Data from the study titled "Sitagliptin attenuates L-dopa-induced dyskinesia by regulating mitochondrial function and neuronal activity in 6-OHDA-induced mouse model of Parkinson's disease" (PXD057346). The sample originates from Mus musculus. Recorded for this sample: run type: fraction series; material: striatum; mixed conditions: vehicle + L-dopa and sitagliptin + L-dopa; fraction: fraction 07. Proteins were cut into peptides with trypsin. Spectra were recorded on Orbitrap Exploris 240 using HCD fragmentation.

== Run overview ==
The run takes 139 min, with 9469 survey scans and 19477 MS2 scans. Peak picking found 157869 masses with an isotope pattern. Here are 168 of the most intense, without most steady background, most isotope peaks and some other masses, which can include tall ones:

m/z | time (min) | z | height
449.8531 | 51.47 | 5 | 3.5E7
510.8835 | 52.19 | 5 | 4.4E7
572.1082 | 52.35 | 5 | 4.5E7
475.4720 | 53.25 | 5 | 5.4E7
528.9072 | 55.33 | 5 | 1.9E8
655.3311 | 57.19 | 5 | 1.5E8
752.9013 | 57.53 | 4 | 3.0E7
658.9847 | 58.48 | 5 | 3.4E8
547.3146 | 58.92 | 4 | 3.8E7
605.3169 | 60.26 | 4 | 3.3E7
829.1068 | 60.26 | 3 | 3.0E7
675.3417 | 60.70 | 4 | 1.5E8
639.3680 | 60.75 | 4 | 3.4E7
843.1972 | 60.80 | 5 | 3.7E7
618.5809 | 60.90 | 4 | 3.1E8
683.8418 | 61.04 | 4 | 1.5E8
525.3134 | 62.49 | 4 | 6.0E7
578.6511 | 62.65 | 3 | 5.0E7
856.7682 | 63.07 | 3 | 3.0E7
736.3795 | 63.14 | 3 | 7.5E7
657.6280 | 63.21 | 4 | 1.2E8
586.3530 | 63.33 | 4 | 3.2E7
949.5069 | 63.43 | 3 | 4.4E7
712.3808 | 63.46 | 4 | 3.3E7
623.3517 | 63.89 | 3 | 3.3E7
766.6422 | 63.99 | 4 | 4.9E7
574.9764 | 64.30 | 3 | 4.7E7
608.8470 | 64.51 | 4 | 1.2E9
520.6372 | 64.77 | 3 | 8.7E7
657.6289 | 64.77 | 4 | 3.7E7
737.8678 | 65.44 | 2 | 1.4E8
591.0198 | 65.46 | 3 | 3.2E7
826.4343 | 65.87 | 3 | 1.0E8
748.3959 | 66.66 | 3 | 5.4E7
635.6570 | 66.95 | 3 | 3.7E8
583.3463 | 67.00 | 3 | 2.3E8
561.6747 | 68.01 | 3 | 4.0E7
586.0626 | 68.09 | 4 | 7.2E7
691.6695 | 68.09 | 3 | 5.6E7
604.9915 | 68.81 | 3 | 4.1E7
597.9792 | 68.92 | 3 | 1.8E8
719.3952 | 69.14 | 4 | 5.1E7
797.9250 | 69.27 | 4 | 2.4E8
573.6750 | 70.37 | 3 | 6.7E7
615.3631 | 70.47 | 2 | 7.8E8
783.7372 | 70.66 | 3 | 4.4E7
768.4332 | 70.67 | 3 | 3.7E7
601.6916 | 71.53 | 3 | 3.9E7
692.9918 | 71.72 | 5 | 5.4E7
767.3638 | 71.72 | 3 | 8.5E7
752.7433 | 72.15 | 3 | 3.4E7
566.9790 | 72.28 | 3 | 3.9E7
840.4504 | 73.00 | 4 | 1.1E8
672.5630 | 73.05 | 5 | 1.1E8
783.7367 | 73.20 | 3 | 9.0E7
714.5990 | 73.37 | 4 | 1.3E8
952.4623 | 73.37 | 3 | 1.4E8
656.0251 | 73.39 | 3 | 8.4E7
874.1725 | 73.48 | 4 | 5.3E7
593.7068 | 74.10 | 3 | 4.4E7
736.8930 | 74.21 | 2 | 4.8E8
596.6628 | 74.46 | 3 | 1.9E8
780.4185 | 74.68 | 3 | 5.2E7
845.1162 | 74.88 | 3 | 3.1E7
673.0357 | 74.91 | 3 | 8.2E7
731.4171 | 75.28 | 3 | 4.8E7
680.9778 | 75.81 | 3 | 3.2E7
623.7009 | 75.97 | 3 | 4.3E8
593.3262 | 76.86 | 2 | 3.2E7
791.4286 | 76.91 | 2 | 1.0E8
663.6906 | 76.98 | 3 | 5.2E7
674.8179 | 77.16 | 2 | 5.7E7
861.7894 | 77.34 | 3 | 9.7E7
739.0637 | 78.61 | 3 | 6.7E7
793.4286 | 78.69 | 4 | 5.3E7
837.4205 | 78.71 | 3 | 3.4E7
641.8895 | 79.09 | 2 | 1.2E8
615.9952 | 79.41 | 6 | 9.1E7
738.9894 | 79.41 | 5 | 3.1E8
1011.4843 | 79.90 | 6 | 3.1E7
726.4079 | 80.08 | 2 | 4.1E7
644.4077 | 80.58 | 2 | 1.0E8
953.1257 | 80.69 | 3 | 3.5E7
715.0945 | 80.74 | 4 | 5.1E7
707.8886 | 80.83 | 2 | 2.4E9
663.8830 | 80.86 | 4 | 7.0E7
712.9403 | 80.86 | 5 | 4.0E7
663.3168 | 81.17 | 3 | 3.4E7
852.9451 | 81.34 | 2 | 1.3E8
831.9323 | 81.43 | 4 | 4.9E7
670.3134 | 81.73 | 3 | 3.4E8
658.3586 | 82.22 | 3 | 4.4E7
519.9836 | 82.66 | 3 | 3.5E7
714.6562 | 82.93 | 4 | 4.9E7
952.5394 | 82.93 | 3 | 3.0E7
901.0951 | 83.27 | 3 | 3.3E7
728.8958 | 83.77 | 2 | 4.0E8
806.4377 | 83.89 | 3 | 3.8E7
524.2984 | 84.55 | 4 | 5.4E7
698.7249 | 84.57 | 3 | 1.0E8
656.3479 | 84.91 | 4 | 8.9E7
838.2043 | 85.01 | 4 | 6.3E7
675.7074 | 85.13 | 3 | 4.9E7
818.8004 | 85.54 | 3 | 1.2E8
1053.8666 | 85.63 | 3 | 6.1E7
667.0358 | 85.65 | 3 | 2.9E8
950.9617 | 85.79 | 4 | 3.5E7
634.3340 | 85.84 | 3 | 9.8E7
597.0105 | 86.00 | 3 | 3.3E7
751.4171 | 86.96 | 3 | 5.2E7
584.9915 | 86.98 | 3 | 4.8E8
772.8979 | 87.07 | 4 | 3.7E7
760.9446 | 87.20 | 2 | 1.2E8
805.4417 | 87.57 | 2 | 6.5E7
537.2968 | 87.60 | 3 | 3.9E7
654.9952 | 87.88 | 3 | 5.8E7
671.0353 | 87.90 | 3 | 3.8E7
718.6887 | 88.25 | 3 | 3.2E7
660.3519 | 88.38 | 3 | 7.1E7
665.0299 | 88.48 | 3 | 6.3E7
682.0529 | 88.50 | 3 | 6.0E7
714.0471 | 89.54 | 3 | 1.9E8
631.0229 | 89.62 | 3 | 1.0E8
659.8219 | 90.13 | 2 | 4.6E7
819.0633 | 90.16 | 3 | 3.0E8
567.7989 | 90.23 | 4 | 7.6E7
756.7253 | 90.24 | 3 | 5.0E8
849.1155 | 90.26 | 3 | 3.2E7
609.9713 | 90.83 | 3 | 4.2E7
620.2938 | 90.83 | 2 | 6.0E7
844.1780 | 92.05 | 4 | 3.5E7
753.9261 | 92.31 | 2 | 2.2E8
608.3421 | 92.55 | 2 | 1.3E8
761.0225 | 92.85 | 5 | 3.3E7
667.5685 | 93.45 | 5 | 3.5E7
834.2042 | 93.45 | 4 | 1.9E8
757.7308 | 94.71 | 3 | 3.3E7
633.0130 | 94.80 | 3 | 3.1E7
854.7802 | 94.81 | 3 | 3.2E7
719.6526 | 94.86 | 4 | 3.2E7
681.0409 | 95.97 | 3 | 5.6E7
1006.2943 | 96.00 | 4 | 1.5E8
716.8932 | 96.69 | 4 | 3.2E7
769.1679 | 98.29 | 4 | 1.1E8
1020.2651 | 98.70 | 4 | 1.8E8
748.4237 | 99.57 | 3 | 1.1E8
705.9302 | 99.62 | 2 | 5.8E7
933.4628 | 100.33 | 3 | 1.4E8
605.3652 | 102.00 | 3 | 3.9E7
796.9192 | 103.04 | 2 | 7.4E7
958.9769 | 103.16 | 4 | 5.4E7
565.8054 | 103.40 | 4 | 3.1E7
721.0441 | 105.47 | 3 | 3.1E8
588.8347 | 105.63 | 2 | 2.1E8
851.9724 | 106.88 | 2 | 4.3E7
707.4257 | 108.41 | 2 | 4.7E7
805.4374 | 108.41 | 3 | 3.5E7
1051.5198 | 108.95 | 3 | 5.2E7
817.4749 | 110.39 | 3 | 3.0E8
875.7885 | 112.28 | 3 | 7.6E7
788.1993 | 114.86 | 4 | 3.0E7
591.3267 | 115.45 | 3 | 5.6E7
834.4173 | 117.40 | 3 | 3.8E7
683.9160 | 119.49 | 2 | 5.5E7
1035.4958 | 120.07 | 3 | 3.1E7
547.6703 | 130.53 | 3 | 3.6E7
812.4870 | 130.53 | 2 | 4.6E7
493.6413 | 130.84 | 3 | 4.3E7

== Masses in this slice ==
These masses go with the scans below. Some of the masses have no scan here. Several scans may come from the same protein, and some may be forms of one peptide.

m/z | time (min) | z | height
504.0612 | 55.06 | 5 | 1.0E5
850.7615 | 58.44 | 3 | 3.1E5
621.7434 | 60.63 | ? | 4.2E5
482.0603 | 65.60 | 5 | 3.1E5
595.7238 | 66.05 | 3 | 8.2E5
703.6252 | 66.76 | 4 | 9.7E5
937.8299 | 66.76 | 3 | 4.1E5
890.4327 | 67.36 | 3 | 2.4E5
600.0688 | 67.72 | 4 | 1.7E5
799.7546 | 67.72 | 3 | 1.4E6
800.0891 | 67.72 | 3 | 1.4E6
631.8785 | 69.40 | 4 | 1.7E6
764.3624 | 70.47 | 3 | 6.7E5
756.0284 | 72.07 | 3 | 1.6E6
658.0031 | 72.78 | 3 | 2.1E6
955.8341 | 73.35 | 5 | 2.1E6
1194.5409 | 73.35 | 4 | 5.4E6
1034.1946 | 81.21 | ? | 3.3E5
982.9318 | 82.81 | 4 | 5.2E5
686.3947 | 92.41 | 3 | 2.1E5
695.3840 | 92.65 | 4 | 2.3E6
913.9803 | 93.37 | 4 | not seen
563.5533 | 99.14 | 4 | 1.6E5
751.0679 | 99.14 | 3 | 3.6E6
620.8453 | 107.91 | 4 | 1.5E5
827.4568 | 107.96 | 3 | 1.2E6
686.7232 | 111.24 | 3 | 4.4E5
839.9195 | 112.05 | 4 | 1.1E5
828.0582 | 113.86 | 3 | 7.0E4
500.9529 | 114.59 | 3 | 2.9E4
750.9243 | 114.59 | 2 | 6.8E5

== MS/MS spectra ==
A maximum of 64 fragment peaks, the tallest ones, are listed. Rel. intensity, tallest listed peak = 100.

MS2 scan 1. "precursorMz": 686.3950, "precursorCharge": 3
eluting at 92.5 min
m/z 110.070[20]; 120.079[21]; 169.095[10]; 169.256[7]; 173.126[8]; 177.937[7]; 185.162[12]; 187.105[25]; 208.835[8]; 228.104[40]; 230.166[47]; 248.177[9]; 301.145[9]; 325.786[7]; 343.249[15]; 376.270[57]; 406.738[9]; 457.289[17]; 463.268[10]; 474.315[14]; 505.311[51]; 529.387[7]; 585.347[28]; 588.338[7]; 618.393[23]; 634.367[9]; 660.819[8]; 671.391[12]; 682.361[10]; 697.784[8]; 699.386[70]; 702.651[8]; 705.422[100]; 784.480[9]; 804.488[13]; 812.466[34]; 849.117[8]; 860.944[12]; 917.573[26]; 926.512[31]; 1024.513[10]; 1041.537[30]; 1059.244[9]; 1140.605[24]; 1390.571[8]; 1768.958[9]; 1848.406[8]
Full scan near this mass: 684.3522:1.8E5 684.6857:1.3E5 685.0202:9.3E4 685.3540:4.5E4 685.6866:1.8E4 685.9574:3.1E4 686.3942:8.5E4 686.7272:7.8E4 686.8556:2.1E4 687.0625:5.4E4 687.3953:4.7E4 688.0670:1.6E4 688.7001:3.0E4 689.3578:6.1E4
First choice: (tmt)-LNQNLNDVLVSLEK(tmt)
Assignment confidence: near certain, 99%
From: Myc box-dependent-interacting protein 1 (Bin1, O08539)
Peak assignments:
y1	376.270
y2	505.311
y3	618.393
y4	705.422
y5	804.488
y6	917.573
b1	343.249
b2	457.289
b3	585.347
b4	699.386
b5	812.466
b6	926.512
b7	1041.537
b8	1140.605
y10-NH3 2+	671.391
b4-NH3	682.361
b7-NH3	1024.513
a5	784.480
int VS-H2O	169.095
int VS	187.105
tag ion	230.166

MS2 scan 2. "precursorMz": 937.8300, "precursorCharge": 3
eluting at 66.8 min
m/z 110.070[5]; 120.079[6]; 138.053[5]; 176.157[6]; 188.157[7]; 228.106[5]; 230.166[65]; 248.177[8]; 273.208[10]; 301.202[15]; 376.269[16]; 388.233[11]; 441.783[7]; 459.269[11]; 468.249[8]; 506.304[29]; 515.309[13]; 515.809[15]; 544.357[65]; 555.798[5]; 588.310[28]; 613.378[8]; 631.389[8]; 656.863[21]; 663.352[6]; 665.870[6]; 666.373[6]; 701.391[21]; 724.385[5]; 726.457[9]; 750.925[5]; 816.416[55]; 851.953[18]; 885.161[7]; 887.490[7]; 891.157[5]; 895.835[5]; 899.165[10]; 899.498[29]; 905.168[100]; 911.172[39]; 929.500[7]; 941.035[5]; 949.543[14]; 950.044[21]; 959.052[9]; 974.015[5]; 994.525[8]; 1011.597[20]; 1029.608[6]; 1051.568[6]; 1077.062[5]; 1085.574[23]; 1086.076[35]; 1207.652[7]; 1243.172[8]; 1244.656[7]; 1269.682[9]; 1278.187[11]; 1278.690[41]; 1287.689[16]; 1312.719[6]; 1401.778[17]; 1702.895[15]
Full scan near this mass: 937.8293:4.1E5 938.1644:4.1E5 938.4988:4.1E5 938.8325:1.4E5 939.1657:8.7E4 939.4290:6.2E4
First choice: (tmt)-ASAELDIK(tmt)DVSDERLS(ph)PAK(tmt)
Assignment confidence: very likely, 90%
From: Microtubule-associated protein 1B (Map1b, P14873)
Peak assignments:
y1	376.269
y3	544.357
b1	301.202
b2	388.233
b3	459.269
b4	588.310
b5	701.391
b6	816.416
b7	929.500
b9	1401.778
b10 2+	750.925
b12	1702.895
b12 2+	851.953
b14 2+	994.525
y4-H3PO4	613.378
y5-H3PO4	726.457
y6-H3PO4 2+	441.783
y7-H3PO4	1011.597
y7-H3PO4 2+	506.304
y10-H3PO4	1312.719
y10-H3PO4 2+	656.863
y13-H3PO4 2+	949.543
b16-H3PO4 2+	1085.574
a1	273.208
prec-H3PO4 3+	905.168
tag ion	230.166
y13-H3PO4 2+ M+1	950.044
b16-H3PO4 2+ M+1	1086.076

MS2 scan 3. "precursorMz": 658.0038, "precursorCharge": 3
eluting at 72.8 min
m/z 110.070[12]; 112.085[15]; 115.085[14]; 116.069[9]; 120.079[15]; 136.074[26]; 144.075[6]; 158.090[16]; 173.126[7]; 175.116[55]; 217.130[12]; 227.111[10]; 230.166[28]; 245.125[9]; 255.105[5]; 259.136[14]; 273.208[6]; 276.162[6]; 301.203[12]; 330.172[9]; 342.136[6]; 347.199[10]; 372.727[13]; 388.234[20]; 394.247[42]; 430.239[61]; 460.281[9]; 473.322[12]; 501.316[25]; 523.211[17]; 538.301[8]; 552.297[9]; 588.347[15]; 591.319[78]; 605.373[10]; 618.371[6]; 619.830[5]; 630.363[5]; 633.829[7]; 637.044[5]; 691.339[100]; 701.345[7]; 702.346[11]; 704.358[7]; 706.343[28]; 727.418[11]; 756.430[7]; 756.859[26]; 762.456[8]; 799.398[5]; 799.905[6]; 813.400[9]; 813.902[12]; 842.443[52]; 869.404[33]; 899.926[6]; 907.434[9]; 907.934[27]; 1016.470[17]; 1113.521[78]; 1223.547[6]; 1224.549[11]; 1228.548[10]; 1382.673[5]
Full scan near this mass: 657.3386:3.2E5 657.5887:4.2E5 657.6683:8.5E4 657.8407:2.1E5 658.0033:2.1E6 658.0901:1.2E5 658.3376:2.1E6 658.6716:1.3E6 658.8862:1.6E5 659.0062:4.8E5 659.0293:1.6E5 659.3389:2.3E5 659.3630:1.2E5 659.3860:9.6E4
First choice: (tmt)-ASISRDPFYDMLATR
Assignment confidence: near certain, 99%
From: Cytohesin-3 (Cyth3, O08967)
Peak assignments:
y1	175.116
y2	276.162
y3	347.199
y4	460.281
y5	591.319
y6	706.343
y7	869.404
y8	1016.470
y9	1113.521
y10	1228.548
b1	301.203
b2	388.234
b3	501.316
b4	588.347
b5 2+	372.727
b6 2+	430.239
b8 2+	552.297
b9 2+	633.829
b10 2+	691.339
b11 2+	756.859
b12 2+	813.400
y1-NH3	158.090
y2-NH3	259.136
y3-NH3	330.172
b5-NH3	727.418
b6-NH3	842.443
a1	273.208
a3	473.322
int PF-CO	217.130
int PF	245.125
int DPFY	523.211
immonium R-NH3	112.085
immonium F	120.079
immonium Y	136.074
tag ion	230.166
b12 2+ M+1	813.902

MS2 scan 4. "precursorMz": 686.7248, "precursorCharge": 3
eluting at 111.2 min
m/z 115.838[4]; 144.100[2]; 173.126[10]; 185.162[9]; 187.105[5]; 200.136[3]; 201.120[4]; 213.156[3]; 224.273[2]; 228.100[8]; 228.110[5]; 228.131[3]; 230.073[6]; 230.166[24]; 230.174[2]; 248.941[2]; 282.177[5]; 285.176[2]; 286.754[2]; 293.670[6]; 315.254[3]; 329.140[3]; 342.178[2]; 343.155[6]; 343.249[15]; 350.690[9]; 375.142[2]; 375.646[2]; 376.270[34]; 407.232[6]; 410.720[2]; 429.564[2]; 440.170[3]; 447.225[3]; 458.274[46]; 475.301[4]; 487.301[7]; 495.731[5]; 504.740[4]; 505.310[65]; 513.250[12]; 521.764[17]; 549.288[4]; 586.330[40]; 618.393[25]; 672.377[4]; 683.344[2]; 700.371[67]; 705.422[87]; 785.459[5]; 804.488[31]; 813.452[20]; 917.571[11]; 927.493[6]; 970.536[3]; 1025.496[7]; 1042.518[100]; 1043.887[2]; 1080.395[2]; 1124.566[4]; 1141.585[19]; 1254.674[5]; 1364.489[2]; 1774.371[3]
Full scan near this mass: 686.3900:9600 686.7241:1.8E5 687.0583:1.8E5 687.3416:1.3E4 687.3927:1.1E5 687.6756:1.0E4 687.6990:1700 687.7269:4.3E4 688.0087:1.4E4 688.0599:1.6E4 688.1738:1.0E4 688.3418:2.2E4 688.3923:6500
Against scan 1, this peptide measures about 0.99 Da heavier. Shared peaks include scan 1's b1, y1, y2, y3, y4, y5 and y6. Moved by the same mass: scan 1's b2 to 458.274, b3 to 586.330, b4 to 700.371, b5 to 813.452, b6 to 927.493.
First choice: (tmt)-LN(deam)QNLNDVLVSLEK(tmt)
Assignment confidence: near certain, 99%
From: Myc box-dependent-interacting protein 1 (Bin1, O08539)
Peak assignments:
y1	376.270
y2	505.310
y3	618.393
y4	705.422
y5	804.488
y6	917.571
b1	343.249
b2	458.274
b3	586.330
b4	700.371
b5	813.452
b6	927.493
b7	1042.518
b8	1141.585
b9	1254.674
y2-H2O	487.301
b4-NH3	683.344
b7-NH3	1025.496
b8-NH3	1124.566
a1	315.254
a4	672.377
a5	785.459
int SL-CO	173.126
int VL-CO	185.162
int VS	187.105
int NL-CO	200.136
int SL	201.120
int VL	213.156
int NL	228.131
int ND	230.073
int NDV	329.140
int LND	343.155
tag ion	230.166

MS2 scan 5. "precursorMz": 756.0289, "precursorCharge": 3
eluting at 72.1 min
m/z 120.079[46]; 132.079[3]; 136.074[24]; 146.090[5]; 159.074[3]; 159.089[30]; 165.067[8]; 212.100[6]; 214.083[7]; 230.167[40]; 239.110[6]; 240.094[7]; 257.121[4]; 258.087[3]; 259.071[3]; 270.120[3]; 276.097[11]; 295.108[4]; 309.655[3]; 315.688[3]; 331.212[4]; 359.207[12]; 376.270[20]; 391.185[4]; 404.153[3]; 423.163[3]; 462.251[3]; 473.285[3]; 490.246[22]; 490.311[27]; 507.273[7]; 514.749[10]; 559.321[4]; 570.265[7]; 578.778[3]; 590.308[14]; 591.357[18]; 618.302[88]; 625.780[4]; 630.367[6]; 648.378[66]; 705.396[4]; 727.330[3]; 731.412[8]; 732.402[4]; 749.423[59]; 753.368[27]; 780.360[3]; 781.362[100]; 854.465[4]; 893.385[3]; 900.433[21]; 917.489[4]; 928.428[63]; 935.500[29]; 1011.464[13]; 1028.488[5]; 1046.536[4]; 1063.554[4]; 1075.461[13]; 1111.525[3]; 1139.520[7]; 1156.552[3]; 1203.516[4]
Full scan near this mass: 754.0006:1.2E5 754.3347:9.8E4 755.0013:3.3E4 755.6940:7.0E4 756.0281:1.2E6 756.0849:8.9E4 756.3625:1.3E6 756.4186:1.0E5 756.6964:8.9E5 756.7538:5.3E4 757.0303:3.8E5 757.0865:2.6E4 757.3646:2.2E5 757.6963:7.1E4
First choice: (tmt)-EMQYFM(ox)QQWTGTNK(tmt)
Assignment confidence: near certain, 99%
From: Microtubule-associated protein 1B (Map1b, P14873)
Peak assignments:
y1	376.270
y2	490.311
y3	591.357
y4	648.378
y5	749.423
y6	935.500
y7	1063.554
b1	359.207
b2	490.246
b3	618.302
b4	781.362
b5	928.428
b6	1075.461
b7	1203.516
y2-NH3	473.285
y4-H2O	630.367
y4-H2O 2+	315.688
y5-H2O	731.412
y5-NH3	732.402
y6-H2O	917.489
y7-NH3	1046.536
b6-CH4SO	1011.464
b7-CH4SO	1139.520
a1	331.212
a2	462.251
a3	590.308
a4	753.368
a5	900.433
int TG	159.074
int QQ	257.121
int M(ox)Q	276.097
int FM(ox)	295.108
int M(ox)QQ	404.153
int MQY	423.163
immonium F	120.079
immonium Y	136.074
immonium W	159.089
tag ion	230.167

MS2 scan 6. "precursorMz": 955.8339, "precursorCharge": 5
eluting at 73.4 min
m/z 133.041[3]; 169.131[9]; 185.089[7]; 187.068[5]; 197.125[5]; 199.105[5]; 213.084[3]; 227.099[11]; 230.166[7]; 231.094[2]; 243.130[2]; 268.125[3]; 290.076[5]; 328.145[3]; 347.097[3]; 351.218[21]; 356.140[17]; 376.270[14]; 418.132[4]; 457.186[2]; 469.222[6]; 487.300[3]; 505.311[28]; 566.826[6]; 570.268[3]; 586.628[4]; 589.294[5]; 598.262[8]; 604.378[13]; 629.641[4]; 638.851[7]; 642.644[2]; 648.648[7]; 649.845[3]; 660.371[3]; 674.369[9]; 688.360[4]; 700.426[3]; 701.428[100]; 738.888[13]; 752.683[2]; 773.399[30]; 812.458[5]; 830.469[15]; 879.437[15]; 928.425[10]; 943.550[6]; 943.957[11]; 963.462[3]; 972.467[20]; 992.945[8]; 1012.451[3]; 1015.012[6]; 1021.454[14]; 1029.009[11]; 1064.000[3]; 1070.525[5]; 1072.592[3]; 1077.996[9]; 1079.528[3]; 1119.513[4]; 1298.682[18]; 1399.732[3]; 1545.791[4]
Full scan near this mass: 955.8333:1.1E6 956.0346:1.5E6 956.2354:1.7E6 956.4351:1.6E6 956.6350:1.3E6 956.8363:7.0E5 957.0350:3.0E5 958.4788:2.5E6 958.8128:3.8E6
First choice: (tmt)-ETEVSK(tmt)GSAES(ph)PDEGITTTEGEGEC(cam)EQTPEELEPVEK(tmt)
Assignment confidence: near certain, 98%
From: Microtubule-associated protein 1B (Map1b, P14873)
Peak assignments:
y1	376.270
y2	505.311
y3	604.378
y4	701.428
y4 2+	351.218
y5	830.469
y6	943.550
y7	1072.592
y9	1298.682
y9 2+	649.845
y10	1399.732
b3	589.294
b4	688.360
b6 2+	566.826
b8 2+	638.851
b9 2+	674.369
b10 2+	738.888
b13 2+	928.425
b14 2+	992.945
b15 2+	1021.454
b16 2+	1077.996
y2-H2O	487.300
y5-H2O	812.458
b11-H3PO4	1545.791
b11-H3PO4 2+	773.399
b13-H3PO4 2+	879.437
b14-H3PO4 2+	943.957
b15-H3PO4 2+	972.467
b15-H2O 2+	1012.451
b16-H3PO4 2+	1029.009
b17-H3PO4 2+	1079.528
b17-H2O 2+	1119.513
a4	660.371
int PV-CO	169.131
int PD-CO	185.089
int EG	187.068
int PV	197.125
int TP	199.105
int PD	213.084
int PE	227.099
int TE	231.094
int EL	243.130
int EC(cam)	290.076
int TPE	328.145
int GEC(cam)	347.097
int PEE	356.140
int C(cam)EQ	418.132
int TPEE	457.186
int PEEL	469.222
int PEELE	598.262
immonium C(cam)	133.041
tag ion	230.166

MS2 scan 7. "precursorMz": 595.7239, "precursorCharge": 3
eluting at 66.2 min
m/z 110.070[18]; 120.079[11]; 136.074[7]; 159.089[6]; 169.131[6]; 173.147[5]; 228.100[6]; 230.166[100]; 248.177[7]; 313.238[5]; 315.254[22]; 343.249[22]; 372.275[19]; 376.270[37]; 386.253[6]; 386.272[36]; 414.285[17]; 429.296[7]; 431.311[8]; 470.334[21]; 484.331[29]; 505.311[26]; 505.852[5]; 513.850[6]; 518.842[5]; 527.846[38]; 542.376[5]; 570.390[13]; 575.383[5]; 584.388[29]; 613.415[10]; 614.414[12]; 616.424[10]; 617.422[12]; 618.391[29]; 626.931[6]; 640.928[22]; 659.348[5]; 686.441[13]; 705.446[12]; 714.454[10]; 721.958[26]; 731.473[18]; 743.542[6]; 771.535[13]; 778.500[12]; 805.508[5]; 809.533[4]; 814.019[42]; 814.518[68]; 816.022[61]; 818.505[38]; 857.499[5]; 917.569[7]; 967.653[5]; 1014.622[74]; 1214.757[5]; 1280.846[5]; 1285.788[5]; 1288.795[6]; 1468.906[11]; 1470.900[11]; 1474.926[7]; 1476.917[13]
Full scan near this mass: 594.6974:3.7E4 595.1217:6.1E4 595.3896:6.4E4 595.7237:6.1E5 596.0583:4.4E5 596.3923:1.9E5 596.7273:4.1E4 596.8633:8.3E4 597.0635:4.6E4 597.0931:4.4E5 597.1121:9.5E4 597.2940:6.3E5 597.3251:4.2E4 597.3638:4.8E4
First choice: (tmt)-IAK(tmt)PVSLLEK(tmt)
Assignment confidence: near certain, 99%
From: Myc box-dependent-interacting protein 1 (Bin1, O08539)
Peak assignments:
y1	376.270
y2	505.311
y3	618.391
y4	731.473
y5	818.505
y6	917.569
y7	1014.622
y8 2+	686.441
y9 2+	721.958
b1	343.249
b2	414.285
b3	771.535
b3 2+	386.272
b5	967.653
b5 2+	484.331
b6 2+	527.846
b7 2+	584.388
b8	1280.846
b8 2+	640.928
b9 2+	705.446
y4-NH3	714.454
b6-H2O 2+	518.842
b7-H2O 2+	575.383
a1	315.254
a3	743.542
int AK(tmt)	429.296
tag ion	230.166

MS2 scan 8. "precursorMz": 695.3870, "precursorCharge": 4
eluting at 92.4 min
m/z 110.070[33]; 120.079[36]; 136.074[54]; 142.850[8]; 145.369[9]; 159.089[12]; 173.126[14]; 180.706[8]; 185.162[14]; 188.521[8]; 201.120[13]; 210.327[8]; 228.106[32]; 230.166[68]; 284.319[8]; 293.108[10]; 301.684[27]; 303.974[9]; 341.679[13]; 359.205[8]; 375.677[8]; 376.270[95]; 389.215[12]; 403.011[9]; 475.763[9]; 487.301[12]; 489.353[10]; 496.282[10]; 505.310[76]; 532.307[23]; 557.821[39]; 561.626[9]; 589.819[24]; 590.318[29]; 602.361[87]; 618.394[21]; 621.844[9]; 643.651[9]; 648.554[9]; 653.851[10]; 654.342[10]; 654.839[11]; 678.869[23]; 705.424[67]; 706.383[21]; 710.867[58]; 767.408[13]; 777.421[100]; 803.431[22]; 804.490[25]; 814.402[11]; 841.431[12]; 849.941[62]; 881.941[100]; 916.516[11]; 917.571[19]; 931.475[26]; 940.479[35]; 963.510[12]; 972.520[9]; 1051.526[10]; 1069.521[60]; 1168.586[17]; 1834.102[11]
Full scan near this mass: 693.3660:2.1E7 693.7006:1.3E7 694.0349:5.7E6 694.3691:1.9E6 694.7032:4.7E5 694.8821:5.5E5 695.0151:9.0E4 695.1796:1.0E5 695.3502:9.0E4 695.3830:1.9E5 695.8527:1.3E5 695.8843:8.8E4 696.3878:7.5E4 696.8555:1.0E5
Compared with scan 4, the neutral mass is about 720.37 Da heavier. Shared peaks include scan 4's y1, y2, y3, y4, y5 and y6.
First choice: (tmt)-EM(ox)SK(tmt)LN(deam)QNLNDVLVSLEK(tmt)
Assignment confidence: very likely, 95%
From: Myc box-dependent-interacting protein 1 (Bin1, O08539)
Peak assignments:
y1	376.270
y2	505.310
y3	618.394
y4	705.424
y5	804.490
y6	917.571
b1	359.205
b4 2+	475.763
b5 2+	532.307
b6 2+	589.819
b7 2+	653.851
b8 2+	710.867
b9 2+	767.408
b11 2+	881.941
b12 2+	931.475
y2-H2O	487.301
y8-NH3 2+	557.821
y13-NH3 2+	849.941
tag ion	230.166
b6 2+ M+1	590.318

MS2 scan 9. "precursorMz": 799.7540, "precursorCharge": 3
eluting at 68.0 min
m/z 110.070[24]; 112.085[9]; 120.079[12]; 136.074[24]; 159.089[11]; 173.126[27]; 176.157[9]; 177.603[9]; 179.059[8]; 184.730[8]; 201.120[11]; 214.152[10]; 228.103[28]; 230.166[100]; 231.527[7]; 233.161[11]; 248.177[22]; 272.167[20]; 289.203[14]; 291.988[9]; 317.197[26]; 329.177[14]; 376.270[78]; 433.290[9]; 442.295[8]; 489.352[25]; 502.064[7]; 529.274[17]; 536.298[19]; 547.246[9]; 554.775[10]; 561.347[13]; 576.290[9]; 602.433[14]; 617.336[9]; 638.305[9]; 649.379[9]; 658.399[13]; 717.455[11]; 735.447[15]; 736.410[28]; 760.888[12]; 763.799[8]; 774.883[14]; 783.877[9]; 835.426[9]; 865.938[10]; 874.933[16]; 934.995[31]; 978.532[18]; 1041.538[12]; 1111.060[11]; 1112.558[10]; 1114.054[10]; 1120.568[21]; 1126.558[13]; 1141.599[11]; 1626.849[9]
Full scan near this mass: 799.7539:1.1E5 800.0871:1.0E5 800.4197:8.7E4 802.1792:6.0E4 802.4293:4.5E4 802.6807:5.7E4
First choice: (tmt)-SPDSNRVTGIYELSLC(cam)K(tmt)
Assignment confidence: near certain, 99%
From: Kinesin-like protein KIF1B (Kif1b, Q60575)
Peak assignments:
y1	376.270
y2	536.298
y3	649.379
y4	736.410
y6	978.532
y7	1141.599
y14 2+	934.995
b1	317.197
b3	529.274
b12 2+	774.883
b14 2+	874.933
b9-NH3	1126.558
b14-H2O 2+	865.938
a1	289.203
immonium R-NH3	112.085
immonium Y	136.074
tag ion	230.166

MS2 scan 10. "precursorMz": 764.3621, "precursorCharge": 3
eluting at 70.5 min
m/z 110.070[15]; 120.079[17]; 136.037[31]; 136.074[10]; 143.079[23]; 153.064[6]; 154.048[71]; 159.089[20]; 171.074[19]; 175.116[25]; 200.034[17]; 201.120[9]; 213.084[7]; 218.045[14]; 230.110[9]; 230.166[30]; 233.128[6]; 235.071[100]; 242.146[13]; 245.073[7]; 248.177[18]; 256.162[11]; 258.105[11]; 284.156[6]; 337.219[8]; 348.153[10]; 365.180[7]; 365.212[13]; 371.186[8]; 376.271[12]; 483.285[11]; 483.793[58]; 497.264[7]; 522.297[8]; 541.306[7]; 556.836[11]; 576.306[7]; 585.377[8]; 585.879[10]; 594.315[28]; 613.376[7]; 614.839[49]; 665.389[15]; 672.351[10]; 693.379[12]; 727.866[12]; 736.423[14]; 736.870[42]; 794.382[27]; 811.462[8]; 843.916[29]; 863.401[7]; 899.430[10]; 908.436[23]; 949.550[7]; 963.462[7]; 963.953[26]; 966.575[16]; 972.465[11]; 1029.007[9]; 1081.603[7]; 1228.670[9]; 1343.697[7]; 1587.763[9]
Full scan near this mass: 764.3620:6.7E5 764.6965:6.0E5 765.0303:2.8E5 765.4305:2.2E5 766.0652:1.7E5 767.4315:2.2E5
First choice: SM(ox)IQEVDEDFDSK(tmt)LSFR
Assignment confidence: near certain, 99%
From: EF-hand domain-containing protein D2 (Efhd2, Q9D8Y0)
Peak assignments:
y1	175.116
y4	522.297
y6	966.575
y6 2+	483.793
y7	1081.603
y7 2+	541.306
y8	1228.670
y8 2+	614.839
y9	1343.697
y9 2+	672.351
y10 2+	736.870
y11	1587.763
y11 2+	794.382
y12 2+	843.916
y13 2+	908.436
y14 2+	972.465
y15 2+	1029.007
b2	235.071
b3	348.153
y6-NH3	949.550
y10-H2O 2+	727.866
y13-H2O 2+	899.430
y14-H2O 2+	963.462
y14-NH3 2+	963.953
b2-CH4SO	171.074
b3-CH4SO	284.156
int LS	201.120
int QE-CO	230.110
int IQ	242.146
int DE	245.073
int QE	258.105
int IQE	371.186
immonium F	120.079
tag ion	230.166

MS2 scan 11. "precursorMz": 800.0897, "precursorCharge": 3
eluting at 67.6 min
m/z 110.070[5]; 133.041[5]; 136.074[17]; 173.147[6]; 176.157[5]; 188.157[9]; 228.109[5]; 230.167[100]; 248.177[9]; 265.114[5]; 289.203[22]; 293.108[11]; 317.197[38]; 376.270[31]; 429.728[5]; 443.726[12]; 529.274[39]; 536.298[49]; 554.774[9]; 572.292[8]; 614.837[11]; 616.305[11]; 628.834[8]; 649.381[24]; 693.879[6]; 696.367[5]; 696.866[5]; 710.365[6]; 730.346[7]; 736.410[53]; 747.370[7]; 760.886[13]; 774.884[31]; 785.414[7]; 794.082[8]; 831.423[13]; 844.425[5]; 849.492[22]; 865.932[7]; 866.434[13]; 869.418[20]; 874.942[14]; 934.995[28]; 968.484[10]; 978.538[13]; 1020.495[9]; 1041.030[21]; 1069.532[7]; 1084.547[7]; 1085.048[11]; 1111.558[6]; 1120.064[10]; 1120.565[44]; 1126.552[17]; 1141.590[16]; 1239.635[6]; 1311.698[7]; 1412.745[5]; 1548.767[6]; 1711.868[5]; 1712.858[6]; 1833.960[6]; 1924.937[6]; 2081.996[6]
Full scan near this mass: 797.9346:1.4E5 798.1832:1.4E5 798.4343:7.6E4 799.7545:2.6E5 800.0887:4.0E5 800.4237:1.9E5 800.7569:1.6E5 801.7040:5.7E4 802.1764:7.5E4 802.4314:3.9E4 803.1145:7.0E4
First choice: (tmt)-SPDSNRVTGIYELSLC(cam)K(tmt) picked at isotope +1
Assignment confidence: near certain, 99%
From: Kinesin-like protein KIF1B (Kif1b, Q60575)
Peak assignments:
y1	376.270
y2	536.298
y3	649.381
y4	736.410
y5	849.492
y6	978.538
y7	1141.590
y9	1311.698
y10	1412.745
y14 2+	934.995
y16 2+	1041.030
b1	317.197
b3	529.274
b4	616.305
b5	730.346
b6 2+	443.726
b9 2+	572.292
b10 2+	628.834
b11 2+	710.365
b12	1548.767
b12 2+	774.884
b13 2+	831.423
b14 2+	874.942
b6-NH3	869.418
b7-NH3	968.484
b8-NH3	1069.532
b9-NH3	1126.552
b10-NH3	1239.635
b14-H2O 2+	865.932
b14-NH3 2+	866.434
a1	289.203
prec-NH3 3+	794.082
int YE-CO	265.114
int YE	293.108
immonium C(cam)	133.041
immonium Y	136.074
tag ion	230.167

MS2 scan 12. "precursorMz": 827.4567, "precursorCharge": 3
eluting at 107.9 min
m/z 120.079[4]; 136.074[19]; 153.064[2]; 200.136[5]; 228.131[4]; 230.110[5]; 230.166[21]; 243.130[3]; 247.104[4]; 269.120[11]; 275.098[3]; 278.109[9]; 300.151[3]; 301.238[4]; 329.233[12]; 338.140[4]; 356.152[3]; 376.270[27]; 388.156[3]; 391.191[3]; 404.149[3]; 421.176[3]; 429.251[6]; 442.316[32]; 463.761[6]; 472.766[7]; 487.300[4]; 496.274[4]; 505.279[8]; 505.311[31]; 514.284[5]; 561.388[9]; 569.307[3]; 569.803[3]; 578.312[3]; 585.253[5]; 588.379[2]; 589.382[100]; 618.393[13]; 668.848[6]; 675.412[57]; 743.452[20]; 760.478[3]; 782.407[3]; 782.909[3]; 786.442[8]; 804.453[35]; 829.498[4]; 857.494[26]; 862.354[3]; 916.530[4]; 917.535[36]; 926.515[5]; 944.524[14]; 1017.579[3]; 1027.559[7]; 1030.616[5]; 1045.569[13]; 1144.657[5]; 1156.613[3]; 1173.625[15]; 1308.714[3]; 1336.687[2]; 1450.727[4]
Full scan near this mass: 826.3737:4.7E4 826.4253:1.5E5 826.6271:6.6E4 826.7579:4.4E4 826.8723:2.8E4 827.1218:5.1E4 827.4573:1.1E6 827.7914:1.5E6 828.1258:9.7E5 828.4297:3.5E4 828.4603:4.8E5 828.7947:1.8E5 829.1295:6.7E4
First choice: (tmt)-VLFPGNSTQYNILEGLEK(tmt)
Assignment confidence: near certain, 99%
From: Microtubule-associated protein 1B (Map1b, P14873)
Peak assignments:
y1	376.270
y2	505.311
y3	618.393
y4	675.412
y5	804.453
y6	917.535
y7	1030.616
y8	1144.657
b1	329.233
b2	442.316
b3	589.382
b5	743.452
b6	857.494
b7	944.524
b8	1045.569
b9	1173.625
b10	1336.687
b11	1450.727
y2-H2O	487.300
y5-H2O	786.442
b7-H2O	926.515
b8-H2O	1027.559
a1	301.238
a3	561.388
a6	829.498
a7	916.530
a8	1017.579
int NI-CO	200.136
int NI	228.131
int TQ	230.110
int LE	243.130
int PGN	269.120
int YN	278.109
int LEG	300.151
int PGNS	356.152
int YNI	391.191
int PGNSTQ	585.253
immonium F	120.079
immonium Y	136.074
tag ion	230.166

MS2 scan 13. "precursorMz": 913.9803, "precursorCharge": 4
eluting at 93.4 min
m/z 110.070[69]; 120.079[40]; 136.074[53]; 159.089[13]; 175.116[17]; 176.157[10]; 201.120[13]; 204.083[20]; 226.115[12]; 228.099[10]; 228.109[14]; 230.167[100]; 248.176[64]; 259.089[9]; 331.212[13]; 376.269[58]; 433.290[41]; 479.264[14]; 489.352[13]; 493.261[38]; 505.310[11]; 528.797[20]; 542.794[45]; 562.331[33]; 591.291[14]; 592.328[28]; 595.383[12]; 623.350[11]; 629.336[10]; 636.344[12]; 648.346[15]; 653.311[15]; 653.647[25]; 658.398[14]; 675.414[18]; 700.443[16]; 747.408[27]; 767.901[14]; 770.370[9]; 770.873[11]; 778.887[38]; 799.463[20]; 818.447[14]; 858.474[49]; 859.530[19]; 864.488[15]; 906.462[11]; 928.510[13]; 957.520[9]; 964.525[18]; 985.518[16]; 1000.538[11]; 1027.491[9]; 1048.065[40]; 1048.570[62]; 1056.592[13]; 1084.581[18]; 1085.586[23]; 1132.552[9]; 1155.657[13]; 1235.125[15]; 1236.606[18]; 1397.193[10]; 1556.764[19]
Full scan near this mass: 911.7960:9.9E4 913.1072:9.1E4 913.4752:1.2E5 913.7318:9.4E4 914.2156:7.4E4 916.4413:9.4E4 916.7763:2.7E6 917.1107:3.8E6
First choice: (tmt)-VRSSYYVVSGNDPAAEEPSRAVLDALLEGK(tmt) picked at isotope +2
Assignment confidence: very likely, 90%
From: Microtubule-associated protein 1B (Map1b, P14873)
Peak assignments:
y1	376.269
y2	433.290
y3	562.331
y4	675.414
y6	859.530
y13 2+	799.463
y15 2+	928.510
y18 2+	1048.065
b6	985.518
b6 2+	493.261
b7	1084.581
b7 2+	542.794
b8 2+	592.328
b12	1556.764
b12 2+	778.887
b17 2+	1027.491
y7-NH3 2+	479.264
b12-NH3 2+	770.370
a6	957.520
a7	1056.592
immonium Y	136.074
tag ion	230.167
b12-NH3 2+ M+1	770.873
y18 2+ M+1	1048.570
b7 M+1	1085.586

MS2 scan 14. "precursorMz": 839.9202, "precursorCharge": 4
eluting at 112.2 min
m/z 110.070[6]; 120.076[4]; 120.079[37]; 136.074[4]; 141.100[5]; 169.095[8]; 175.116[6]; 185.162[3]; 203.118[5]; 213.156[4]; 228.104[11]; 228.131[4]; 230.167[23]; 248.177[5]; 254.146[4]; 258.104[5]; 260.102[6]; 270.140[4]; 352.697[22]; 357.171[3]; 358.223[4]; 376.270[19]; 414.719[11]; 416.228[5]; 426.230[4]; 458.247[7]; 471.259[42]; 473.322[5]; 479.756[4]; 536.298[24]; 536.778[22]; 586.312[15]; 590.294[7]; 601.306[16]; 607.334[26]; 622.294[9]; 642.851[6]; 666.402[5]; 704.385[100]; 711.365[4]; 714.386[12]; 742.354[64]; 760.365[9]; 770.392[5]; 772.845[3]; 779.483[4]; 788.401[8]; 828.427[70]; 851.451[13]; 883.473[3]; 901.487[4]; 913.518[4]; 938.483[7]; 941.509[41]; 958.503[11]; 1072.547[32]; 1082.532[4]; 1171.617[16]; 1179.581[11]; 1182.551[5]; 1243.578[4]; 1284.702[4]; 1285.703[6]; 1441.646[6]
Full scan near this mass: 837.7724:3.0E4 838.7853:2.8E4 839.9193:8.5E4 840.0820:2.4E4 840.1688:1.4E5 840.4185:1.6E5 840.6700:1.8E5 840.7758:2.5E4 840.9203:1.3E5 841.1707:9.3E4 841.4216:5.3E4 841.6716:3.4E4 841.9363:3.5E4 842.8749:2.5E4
First choice: (tmt)-QQDLNIMVLASSSTVVMQDESFPAC(cam)K(tmt)
Assignment confidence: near certain, 99%
From: Microtubule-associated protein 1B (Map1b, P14873)
Peak assignments:
y1	376.270
y2	536.298
y3	607.334
y4	704.385
y4 2+	352.697
y5	851.451
y5 2+	426.230
y6	938.483
y8	1182.551
y10	1441.646
b1	358.223
b3	601.306
b4	714.386
b5	828.427
b6	941.509
b7	1072.547
b8	1171.617
b9	1284.702
a6	913.518
int PA-CO	141.100
int PA	169.095
int VL-CO	185.162
int VL	213.156
int LN	228.131
int MQ	260.102
int QDL	357.171
immonium F	120.079
tag ion	230.167
b9 M+1	1285.703

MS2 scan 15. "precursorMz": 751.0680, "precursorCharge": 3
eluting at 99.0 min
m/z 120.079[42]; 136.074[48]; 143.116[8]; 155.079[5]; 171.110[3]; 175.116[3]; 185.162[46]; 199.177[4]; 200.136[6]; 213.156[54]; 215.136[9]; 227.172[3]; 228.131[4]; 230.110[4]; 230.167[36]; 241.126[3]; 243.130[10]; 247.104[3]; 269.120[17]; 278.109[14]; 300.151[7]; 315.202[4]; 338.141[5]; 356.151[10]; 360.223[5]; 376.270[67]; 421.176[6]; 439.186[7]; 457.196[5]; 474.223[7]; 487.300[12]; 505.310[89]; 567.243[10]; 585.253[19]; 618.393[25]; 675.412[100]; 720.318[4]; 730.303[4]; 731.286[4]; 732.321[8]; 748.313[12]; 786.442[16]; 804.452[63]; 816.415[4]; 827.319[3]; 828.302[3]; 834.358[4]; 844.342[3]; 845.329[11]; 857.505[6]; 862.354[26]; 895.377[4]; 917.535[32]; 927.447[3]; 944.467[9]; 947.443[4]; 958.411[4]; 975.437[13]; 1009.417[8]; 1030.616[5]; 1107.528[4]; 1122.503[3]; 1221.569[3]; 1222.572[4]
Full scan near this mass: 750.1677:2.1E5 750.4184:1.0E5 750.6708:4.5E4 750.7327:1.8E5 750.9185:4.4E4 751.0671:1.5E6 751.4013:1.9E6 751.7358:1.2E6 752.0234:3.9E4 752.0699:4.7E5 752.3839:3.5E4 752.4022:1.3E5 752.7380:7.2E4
Relative to scan 12, the neutral mass is about 229.17 Da lighter. Recurring here: that scan's y1, y2, y3, y4, y5, y6 and y7. Shifted by that mass: that scan's b2 to 213.156, b3 to 360.223, b8 to 816.415, b9 to 944.467, b10 to 1107.528.
First choice: VLFPGNSTQYNILEGLEK(tmt)
Assignment confidence: near certain, 99%
From: Microtubule-associated protein 1B (Map1b, P14873)
Peak assignments:
y1	376.270
y2	505.310
y3	618.393
y4	675.412
y5	804.452
y6	917.535
y7	1030.616
b2	213.156
b3	360.223
b8	816.415
b9	944.467
b10	1107.528
b11	1221.569
y2-H2O	487.300
y5-H2O	786.442
b9-NH3	927.447
a2	185.162
int GL-CO	143.116
int PG	155.079
int GL	171.110
int IL-CO	199.177
int NI-CO	200.136
int LE-CO	215.136
int IL	227.172
int NI	228.131
int TQ	230.110
int LE	243.130
int PGN	269.120
int YN	278.109
int LEG	300.151
int PGNS	356.151
int PGNST	457.196
int PGNSTQ	585.253
immonium F	120.079
immonium Y	136.074
tag ion	230.167
b11 M+1	1222.572

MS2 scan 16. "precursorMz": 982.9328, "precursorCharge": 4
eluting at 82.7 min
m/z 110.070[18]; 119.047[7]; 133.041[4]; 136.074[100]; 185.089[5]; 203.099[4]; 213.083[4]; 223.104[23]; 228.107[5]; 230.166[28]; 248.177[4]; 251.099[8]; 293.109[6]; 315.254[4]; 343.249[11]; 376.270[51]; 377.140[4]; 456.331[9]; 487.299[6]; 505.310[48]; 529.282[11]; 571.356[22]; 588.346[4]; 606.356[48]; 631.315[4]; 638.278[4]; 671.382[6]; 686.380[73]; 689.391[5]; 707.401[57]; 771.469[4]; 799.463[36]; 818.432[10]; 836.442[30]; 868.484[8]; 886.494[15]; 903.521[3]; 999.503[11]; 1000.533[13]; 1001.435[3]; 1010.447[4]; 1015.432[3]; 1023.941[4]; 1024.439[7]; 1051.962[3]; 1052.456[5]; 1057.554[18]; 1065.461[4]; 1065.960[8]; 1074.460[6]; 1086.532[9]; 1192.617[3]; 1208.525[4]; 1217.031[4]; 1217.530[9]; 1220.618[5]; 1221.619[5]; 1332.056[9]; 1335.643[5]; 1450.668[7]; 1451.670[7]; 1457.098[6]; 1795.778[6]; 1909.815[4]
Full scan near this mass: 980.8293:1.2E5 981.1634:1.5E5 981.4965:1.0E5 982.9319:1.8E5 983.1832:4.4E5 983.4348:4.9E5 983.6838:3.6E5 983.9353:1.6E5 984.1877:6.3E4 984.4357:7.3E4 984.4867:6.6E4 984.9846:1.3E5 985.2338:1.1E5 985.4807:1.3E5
First choice: (tmt)-LLDDISNGYDDTEDGGHTLGDC(cam)SYSYETTEK(tmt)
Assignment confidence: near certain, 99%
From: Microtubule-associated protein 1B (Map1b, P14873)
Peak assignments:
y1	376.270
y2	505.310
y3	606.356
y4	707.401
y5	836.442
y6	999.503
y7	1086.532
y15 2+	1010.447
b1	343.249
b2	456.331
b3	571.356
b4	686.380
b5	799.463
b6	886.494
b7	1000.533
b8	1057.554
b9	1220.618
b10	1335.643
b11	1450.668
b14	1795.778
b16	1909.815
b17 2+	1023.941
b18 2+	1074.460
b21 2+	1217.031
y2-H2O	487.299
y3-H2O	588.346
y4-H2O	689.391
y5-H2O	818.432
y15-H2O 2+	1001.435
b6-H2O	868.484
b17-NH3 2+	1015.432
b18-H2O 2+	1065.461
b18-NH3 2+	1065.960
b21-NH3 2+	1208.525
b23-NH3 2+	1332.056
b25-NH3 2+	1457.098
a1	315.254
a5	771.469
a9	1192.617
int TT-H2O	185.089
int TT	203.099
int SY-CO	223.104
int SY	251.099
int YE	293.109
immonium H	110.070
immonium C(cam)	133.041
immonium Y	136.074
tag ion	230.166
b17 2+ M+1	1024.439
b21 2+ M+1	1217.530
b9 M+1	1221.619
b11 M+1	1451.670

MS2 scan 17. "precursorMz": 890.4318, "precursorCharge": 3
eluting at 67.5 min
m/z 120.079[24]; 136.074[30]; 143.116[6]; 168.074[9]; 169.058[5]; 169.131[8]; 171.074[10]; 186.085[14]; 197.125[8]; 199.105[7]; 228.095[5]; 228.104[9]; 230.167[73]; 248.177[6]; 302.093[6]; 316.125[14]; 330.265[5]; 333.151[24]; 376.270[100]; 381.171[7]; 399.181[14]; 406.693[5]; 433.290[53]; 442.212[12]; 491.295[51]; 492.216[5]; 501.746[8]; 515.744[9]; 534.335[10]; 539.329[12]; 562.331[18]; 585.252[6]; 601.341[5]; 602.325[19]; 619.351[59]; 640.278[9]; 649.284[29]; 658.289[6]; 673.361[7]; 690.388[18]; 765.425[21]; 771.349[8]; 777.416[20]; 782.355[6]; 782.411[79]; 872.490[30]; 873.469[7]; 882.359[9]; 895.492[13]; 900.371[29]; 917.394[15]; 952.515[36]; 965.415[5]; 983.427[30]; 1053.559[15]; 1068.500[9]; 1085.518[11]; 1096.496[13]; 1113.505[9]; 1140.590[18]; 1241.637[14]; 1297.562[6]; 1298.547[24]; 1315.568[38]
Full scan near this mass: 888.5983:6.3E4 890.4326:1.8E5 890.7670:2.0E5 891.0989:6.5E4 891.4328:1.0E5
First choice: QGFPDRESPVSDLTSTGLYQDK(tmt)
Assignment confidence: near certain, 99%
From: Microtubule-associated protein 1B (Map1b, P14873)
Peak assignments:
y1	376.270
y2	491.295
y3	619.351
y4	782.411
y5	895.492
y6	952.515
y7	1053.559
y8	1140.590
y9	1241.637
b2	186.085
b3	333.151
b8	917.394
b10	1113.505
b12	1315.568
b12 2+	658.289
y3-H2O	601.341
y3-NH3	602.325
b2-H2O	168.074
b2-NH3	169.058
b3-NH3	316.125
b8-NH3	900.371
b10-NH3	1096.496
b12-H2O	1297.562
b12-NH3	1298.547
b12-H2O 2+	649.284
a10	1085.518
int PV-CO	169.131
int PV	197.125
int PVSD	399.181
int PDRES	585.252
immonium F	120.079
immonium Y	136.074
tag ion	230.167

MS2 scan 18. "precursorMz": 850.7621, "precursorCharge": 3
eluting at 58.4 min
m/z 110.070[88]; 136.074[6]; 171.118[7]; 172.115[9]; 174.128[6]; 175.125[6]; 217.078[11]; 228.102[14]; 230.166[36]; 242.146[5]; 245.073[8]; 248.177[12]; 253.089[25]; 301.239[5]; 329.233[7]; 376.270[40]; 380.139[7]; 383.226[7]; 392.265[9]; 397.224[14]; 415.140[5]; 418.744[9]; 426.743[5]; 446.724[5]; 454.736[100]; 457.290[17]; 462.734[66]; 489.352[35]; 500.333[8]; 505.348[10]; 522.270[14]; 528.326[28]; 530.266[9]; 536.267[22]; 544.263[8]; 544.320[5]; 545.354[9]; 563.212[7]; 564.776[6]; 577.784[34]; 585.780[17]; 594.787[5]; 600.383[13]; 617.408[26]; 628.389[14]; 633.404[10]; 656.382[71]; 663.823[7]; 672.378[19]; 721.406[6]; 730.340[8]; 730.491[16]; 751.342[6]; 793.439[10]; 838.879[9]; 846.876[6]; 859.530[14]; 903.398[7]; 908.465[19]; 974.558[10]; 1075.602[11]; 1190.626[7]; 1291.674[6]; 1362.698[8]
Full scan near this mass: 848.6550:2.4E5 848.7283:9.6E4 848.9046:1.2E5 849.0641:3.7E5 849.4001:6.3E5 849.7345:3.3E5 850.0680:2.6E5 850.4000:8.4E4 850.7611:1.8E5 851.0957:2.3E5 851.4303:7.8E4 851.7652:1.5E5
First choice: unassigned

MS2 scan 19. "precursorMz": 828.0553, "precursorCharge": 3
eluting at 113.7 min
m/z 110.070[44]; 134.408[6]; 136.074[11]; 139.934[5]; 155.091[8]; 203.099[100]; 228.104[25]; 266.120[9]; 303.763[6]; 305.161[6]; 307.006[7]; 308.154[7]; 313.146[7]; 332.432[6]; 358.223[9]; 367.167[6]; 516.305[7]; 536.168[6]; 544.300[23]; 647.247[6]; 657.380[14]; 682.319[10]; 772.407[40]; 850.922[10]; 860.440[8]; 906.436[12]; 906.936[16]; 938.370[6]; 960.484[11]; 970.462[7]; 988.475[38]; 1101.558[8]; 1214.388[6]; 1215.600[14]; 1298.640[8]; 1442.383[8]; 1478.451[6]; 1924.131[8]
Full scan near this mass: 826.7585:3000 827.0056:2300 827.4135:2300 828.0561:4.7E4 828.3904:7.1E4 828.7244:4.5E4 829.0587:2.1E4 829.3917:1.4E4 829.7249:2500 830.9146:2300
First choice: (tmt)-AGWLDSELNM(ox)FTHQYLQPS
Assignment confidence: very likely, 90%
From: Mitofusin-2 (Mfn2, Q80U63)
Peak assignments:
y2	203.099
b2	358.223
b3	544.300
b4	657.380
b5	772.407
b7	988.475
b8	1101.558
b9	1215.600
y3-H2O	313.146
b7-H2O	970.462
b10-CH4SO	1298.640
a3	516.305
a7	960.484
int HQ	266.120
int THQ	367.167
immonium H	110.070
immonium Y	136.074

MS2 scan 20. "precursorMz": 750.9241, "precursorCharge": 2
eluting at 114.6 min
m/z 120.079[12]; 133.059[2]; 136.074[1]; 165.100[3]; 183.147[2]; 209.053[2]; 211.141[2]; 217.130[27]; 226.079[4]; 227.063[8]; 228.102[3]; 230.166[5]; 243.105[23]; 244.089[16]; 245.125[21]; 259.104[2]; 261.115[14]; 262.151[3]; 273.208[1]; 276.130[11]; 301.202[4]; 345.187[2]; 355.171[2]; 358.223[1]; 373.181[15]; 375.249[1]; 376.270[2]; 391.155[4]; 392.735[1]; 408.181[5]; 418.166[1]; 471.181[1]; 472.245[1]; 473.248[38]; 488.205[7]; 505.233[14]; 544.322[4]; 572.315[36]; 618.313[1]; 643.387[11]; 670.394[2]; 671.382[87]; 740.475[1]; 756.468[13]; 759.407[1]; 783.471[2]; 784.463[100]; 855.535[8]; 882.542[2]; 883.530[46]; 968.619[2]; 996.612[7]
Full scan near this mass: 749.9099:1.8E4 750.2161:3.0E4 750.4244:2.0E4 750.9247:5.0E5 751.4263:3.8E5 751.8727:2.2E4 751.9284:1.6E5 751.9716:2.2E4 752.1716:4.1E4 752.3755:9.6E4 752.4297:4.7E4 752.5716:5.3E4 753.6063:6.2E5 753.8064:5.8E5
First choice: (tmt)-AGDVVLVIPFQN
Assignment confidence: near certain, 99%
From: Myc box-dependent-interacting protein 1 (Bin1, O08539)
Peak assignments:
y1	133.059
y2	261.115
y3	408.181
y4	505.233
y5	618.313
b1	301.202
b2	358.223
b3	473.248
b4	572.315
b5	671.382
b6	784.463
b7	883.530
b8	996.612
y2-H2O	243.105
y2-NH3	244.089
y3-NH3	391.155
y4-NH3	488.205
a1	273.208
a4	544.322
a5	643.387
a6	756.468
a7	855.535
a8	968.619
int IP-CO	183.147
int IP	211.141
int PF-CO	217.130
int PF	245.125
int FQ	276.130
int PFQ	373.181
immonium F	120.079
tag ion	230.166

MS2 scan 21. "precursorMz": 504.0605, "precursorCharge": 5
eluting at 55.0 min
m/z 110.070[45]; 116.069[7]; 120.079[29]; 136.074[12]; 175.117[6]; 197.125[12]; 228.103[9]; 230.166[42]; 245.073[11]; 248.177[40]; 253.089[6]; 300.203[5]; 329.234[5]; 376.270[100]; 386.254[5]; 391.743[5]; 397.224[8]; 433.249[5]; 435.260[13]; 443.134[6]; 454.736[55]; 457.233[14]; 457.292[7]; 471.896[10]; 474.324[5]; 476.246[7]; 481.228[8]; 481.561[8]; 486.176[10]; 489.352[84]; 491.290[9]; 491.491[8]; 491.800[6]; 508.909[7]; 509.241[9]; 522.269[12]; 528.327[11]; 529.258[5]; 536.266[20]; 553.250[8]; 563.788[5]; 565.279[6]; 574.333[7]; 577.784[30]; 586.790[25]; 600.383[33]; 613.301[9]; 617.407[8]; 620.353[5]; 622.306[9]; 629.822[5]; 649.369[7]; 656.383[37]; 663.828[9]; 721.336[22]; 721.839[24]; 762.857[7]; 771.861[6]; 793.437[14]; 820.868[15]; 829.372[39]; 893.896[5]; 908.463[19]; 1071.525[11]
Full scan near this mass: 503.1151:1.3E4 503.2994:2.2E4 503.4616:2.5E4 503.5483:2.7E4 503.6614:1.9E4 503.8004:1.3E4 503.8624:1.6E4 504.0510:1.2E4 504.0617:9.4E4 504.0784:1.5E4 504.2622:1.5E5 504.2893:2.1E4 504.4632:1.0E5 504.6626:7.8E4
First choice: no confident match

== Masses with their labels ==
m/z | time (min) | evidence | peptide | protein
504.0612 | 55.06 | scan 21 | not assigned | -
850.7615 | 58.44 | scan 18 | not assigned | -
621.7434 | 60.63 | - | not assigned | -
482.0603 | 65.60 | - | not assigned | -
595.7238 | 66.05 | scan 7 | (tmt)-IAK(tmt)PVSLLEK(tmt) | Bin1
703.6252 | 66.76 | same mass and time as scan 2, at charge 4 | (tmt)-ASAELDIK(tmt)DVSDERLS(ph)PAK(tmt) | Map1b
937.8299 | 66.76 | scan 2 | (tmt)-ASAELDIK(tmt)DVSDERLS(ph)PAK(tmt) | Map1b
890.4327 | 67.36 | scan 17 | QGFPDRESPVSDLTSTGLYQDK(tmt) | Map1b
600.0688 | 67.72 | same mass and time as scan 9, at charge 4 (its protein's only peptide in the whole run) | (tmt)-SPDSNRVTGIYELSLC(cam)K(tmt) | Kif1b (rests on one peptide)
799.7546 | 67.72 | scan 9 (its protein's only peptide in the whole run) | (tmt)-SPDSNRVTGIYELSLC(cam)K(tmt) | Kif1b (rests on one peptide)
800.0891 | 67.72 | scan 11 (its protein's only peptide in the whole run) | (tmt)-SPDSNRVTGIYELSLC(cam)K(tmt) picked at isotope +1 | Kif1b (rests on one peptide)
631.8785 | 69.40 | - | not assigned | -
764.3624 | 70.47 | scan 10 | SM(ox)IQEVDEDFDSK(tmt)LSFR | Efhd2
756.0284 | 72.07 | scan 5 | (tmt)-EMQYFM(ox)QQWTGTNK(tmt) | Map1b
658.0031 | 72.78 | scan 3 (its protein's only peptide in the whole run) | (tmt)-ASISRDPFYDMLATR | Cyth3 (rests on one peptide)
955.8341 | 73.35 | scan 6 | (tmt)-ETEVSK(tmt)GSAES(ph)PDEGITTTEGEGEC(cam)EQTPEELEPVEK(tmt) | Map1b
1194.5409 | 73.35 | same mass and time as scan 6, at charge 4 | (tmt)-ETEVSK(tmt)GSAES(ph)PDEGITTTEGEGEC(cam)EQTPEELEPVEK(tmt) | Map1b
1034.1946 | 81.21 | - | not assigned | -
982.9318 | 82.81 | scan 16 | (tmt)-LLDDISNGYDDTEDGGHTLGDC(cam)SYSYETTEK(tmt) | Map1b
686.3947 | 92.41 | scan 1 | (tmt)-LNQNLNDVLVSLEK(tmt) | Bin1
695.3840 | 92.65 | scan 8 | (tmt)-EM(ox)SK(tmt)LN(deam)QNLNDVLVSLEK(tmt) | Bin1
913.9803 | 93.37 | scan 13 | (tmt)-VRSSYYVVSGNDPAAEEPSRAVLDALLEGK(tmt) picked at isotope +2 | Map1b
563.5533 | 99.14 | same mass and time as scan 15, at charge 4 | VLFPGNSTQYNILEGLEK(tmt) | Map1b
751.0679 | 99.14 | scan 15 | VLFPGNSTQYNILEGLEK(tmt) | Map1b
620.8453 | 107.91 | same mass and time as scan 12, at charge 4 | (tmt)-VLFPGNSTQYNILEGLEK(tmt) | Map1b
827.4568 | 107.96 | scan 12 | (tmt)-VLFPGNSTQYNILEGLEK(tmt) | Map1b
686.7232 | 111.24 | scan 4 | (tmt)-LN(deam)QNLNDVLVSLEK(tmt) | Bin1
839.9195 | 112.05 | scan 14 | (tmt)-QQDLNIMVLASSSTVVMQDESFPAC(cam)K(tmt) | Map1b
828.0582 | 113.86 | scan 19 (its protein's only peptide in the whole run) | (tmt)-AGWLDSELNM(ox)FTHQYLQPS | Mfn2 (rests on one peptide)
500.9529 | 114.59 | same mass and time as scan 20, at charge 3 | (tmt)-AGDVVLVIPFQN | Bin1
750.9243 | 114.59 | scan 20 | (tmt)-AGDVVLVIPFQN | Bin1

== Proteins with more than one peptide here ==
- Scans 1, 4, 7, 8 and 20: 4 peptides of Myc box-dependent-interacting protein 1 (Bin1, O08539). These scans cover residues 171-180, 255-272 and 538-549 of its 588 residues.
- Scans 2, 5, 6, 12, 13, 14, 15, 16 and 17: 8 peptides of Microtubule-associated protein 1B (Map1b, P14873). These scans cover residues 433-446, 487-504, 878-914, 1232-1250, 1431-1452, 1979-2009, 2376-2405 and 2436-2461 of its 2464 residues.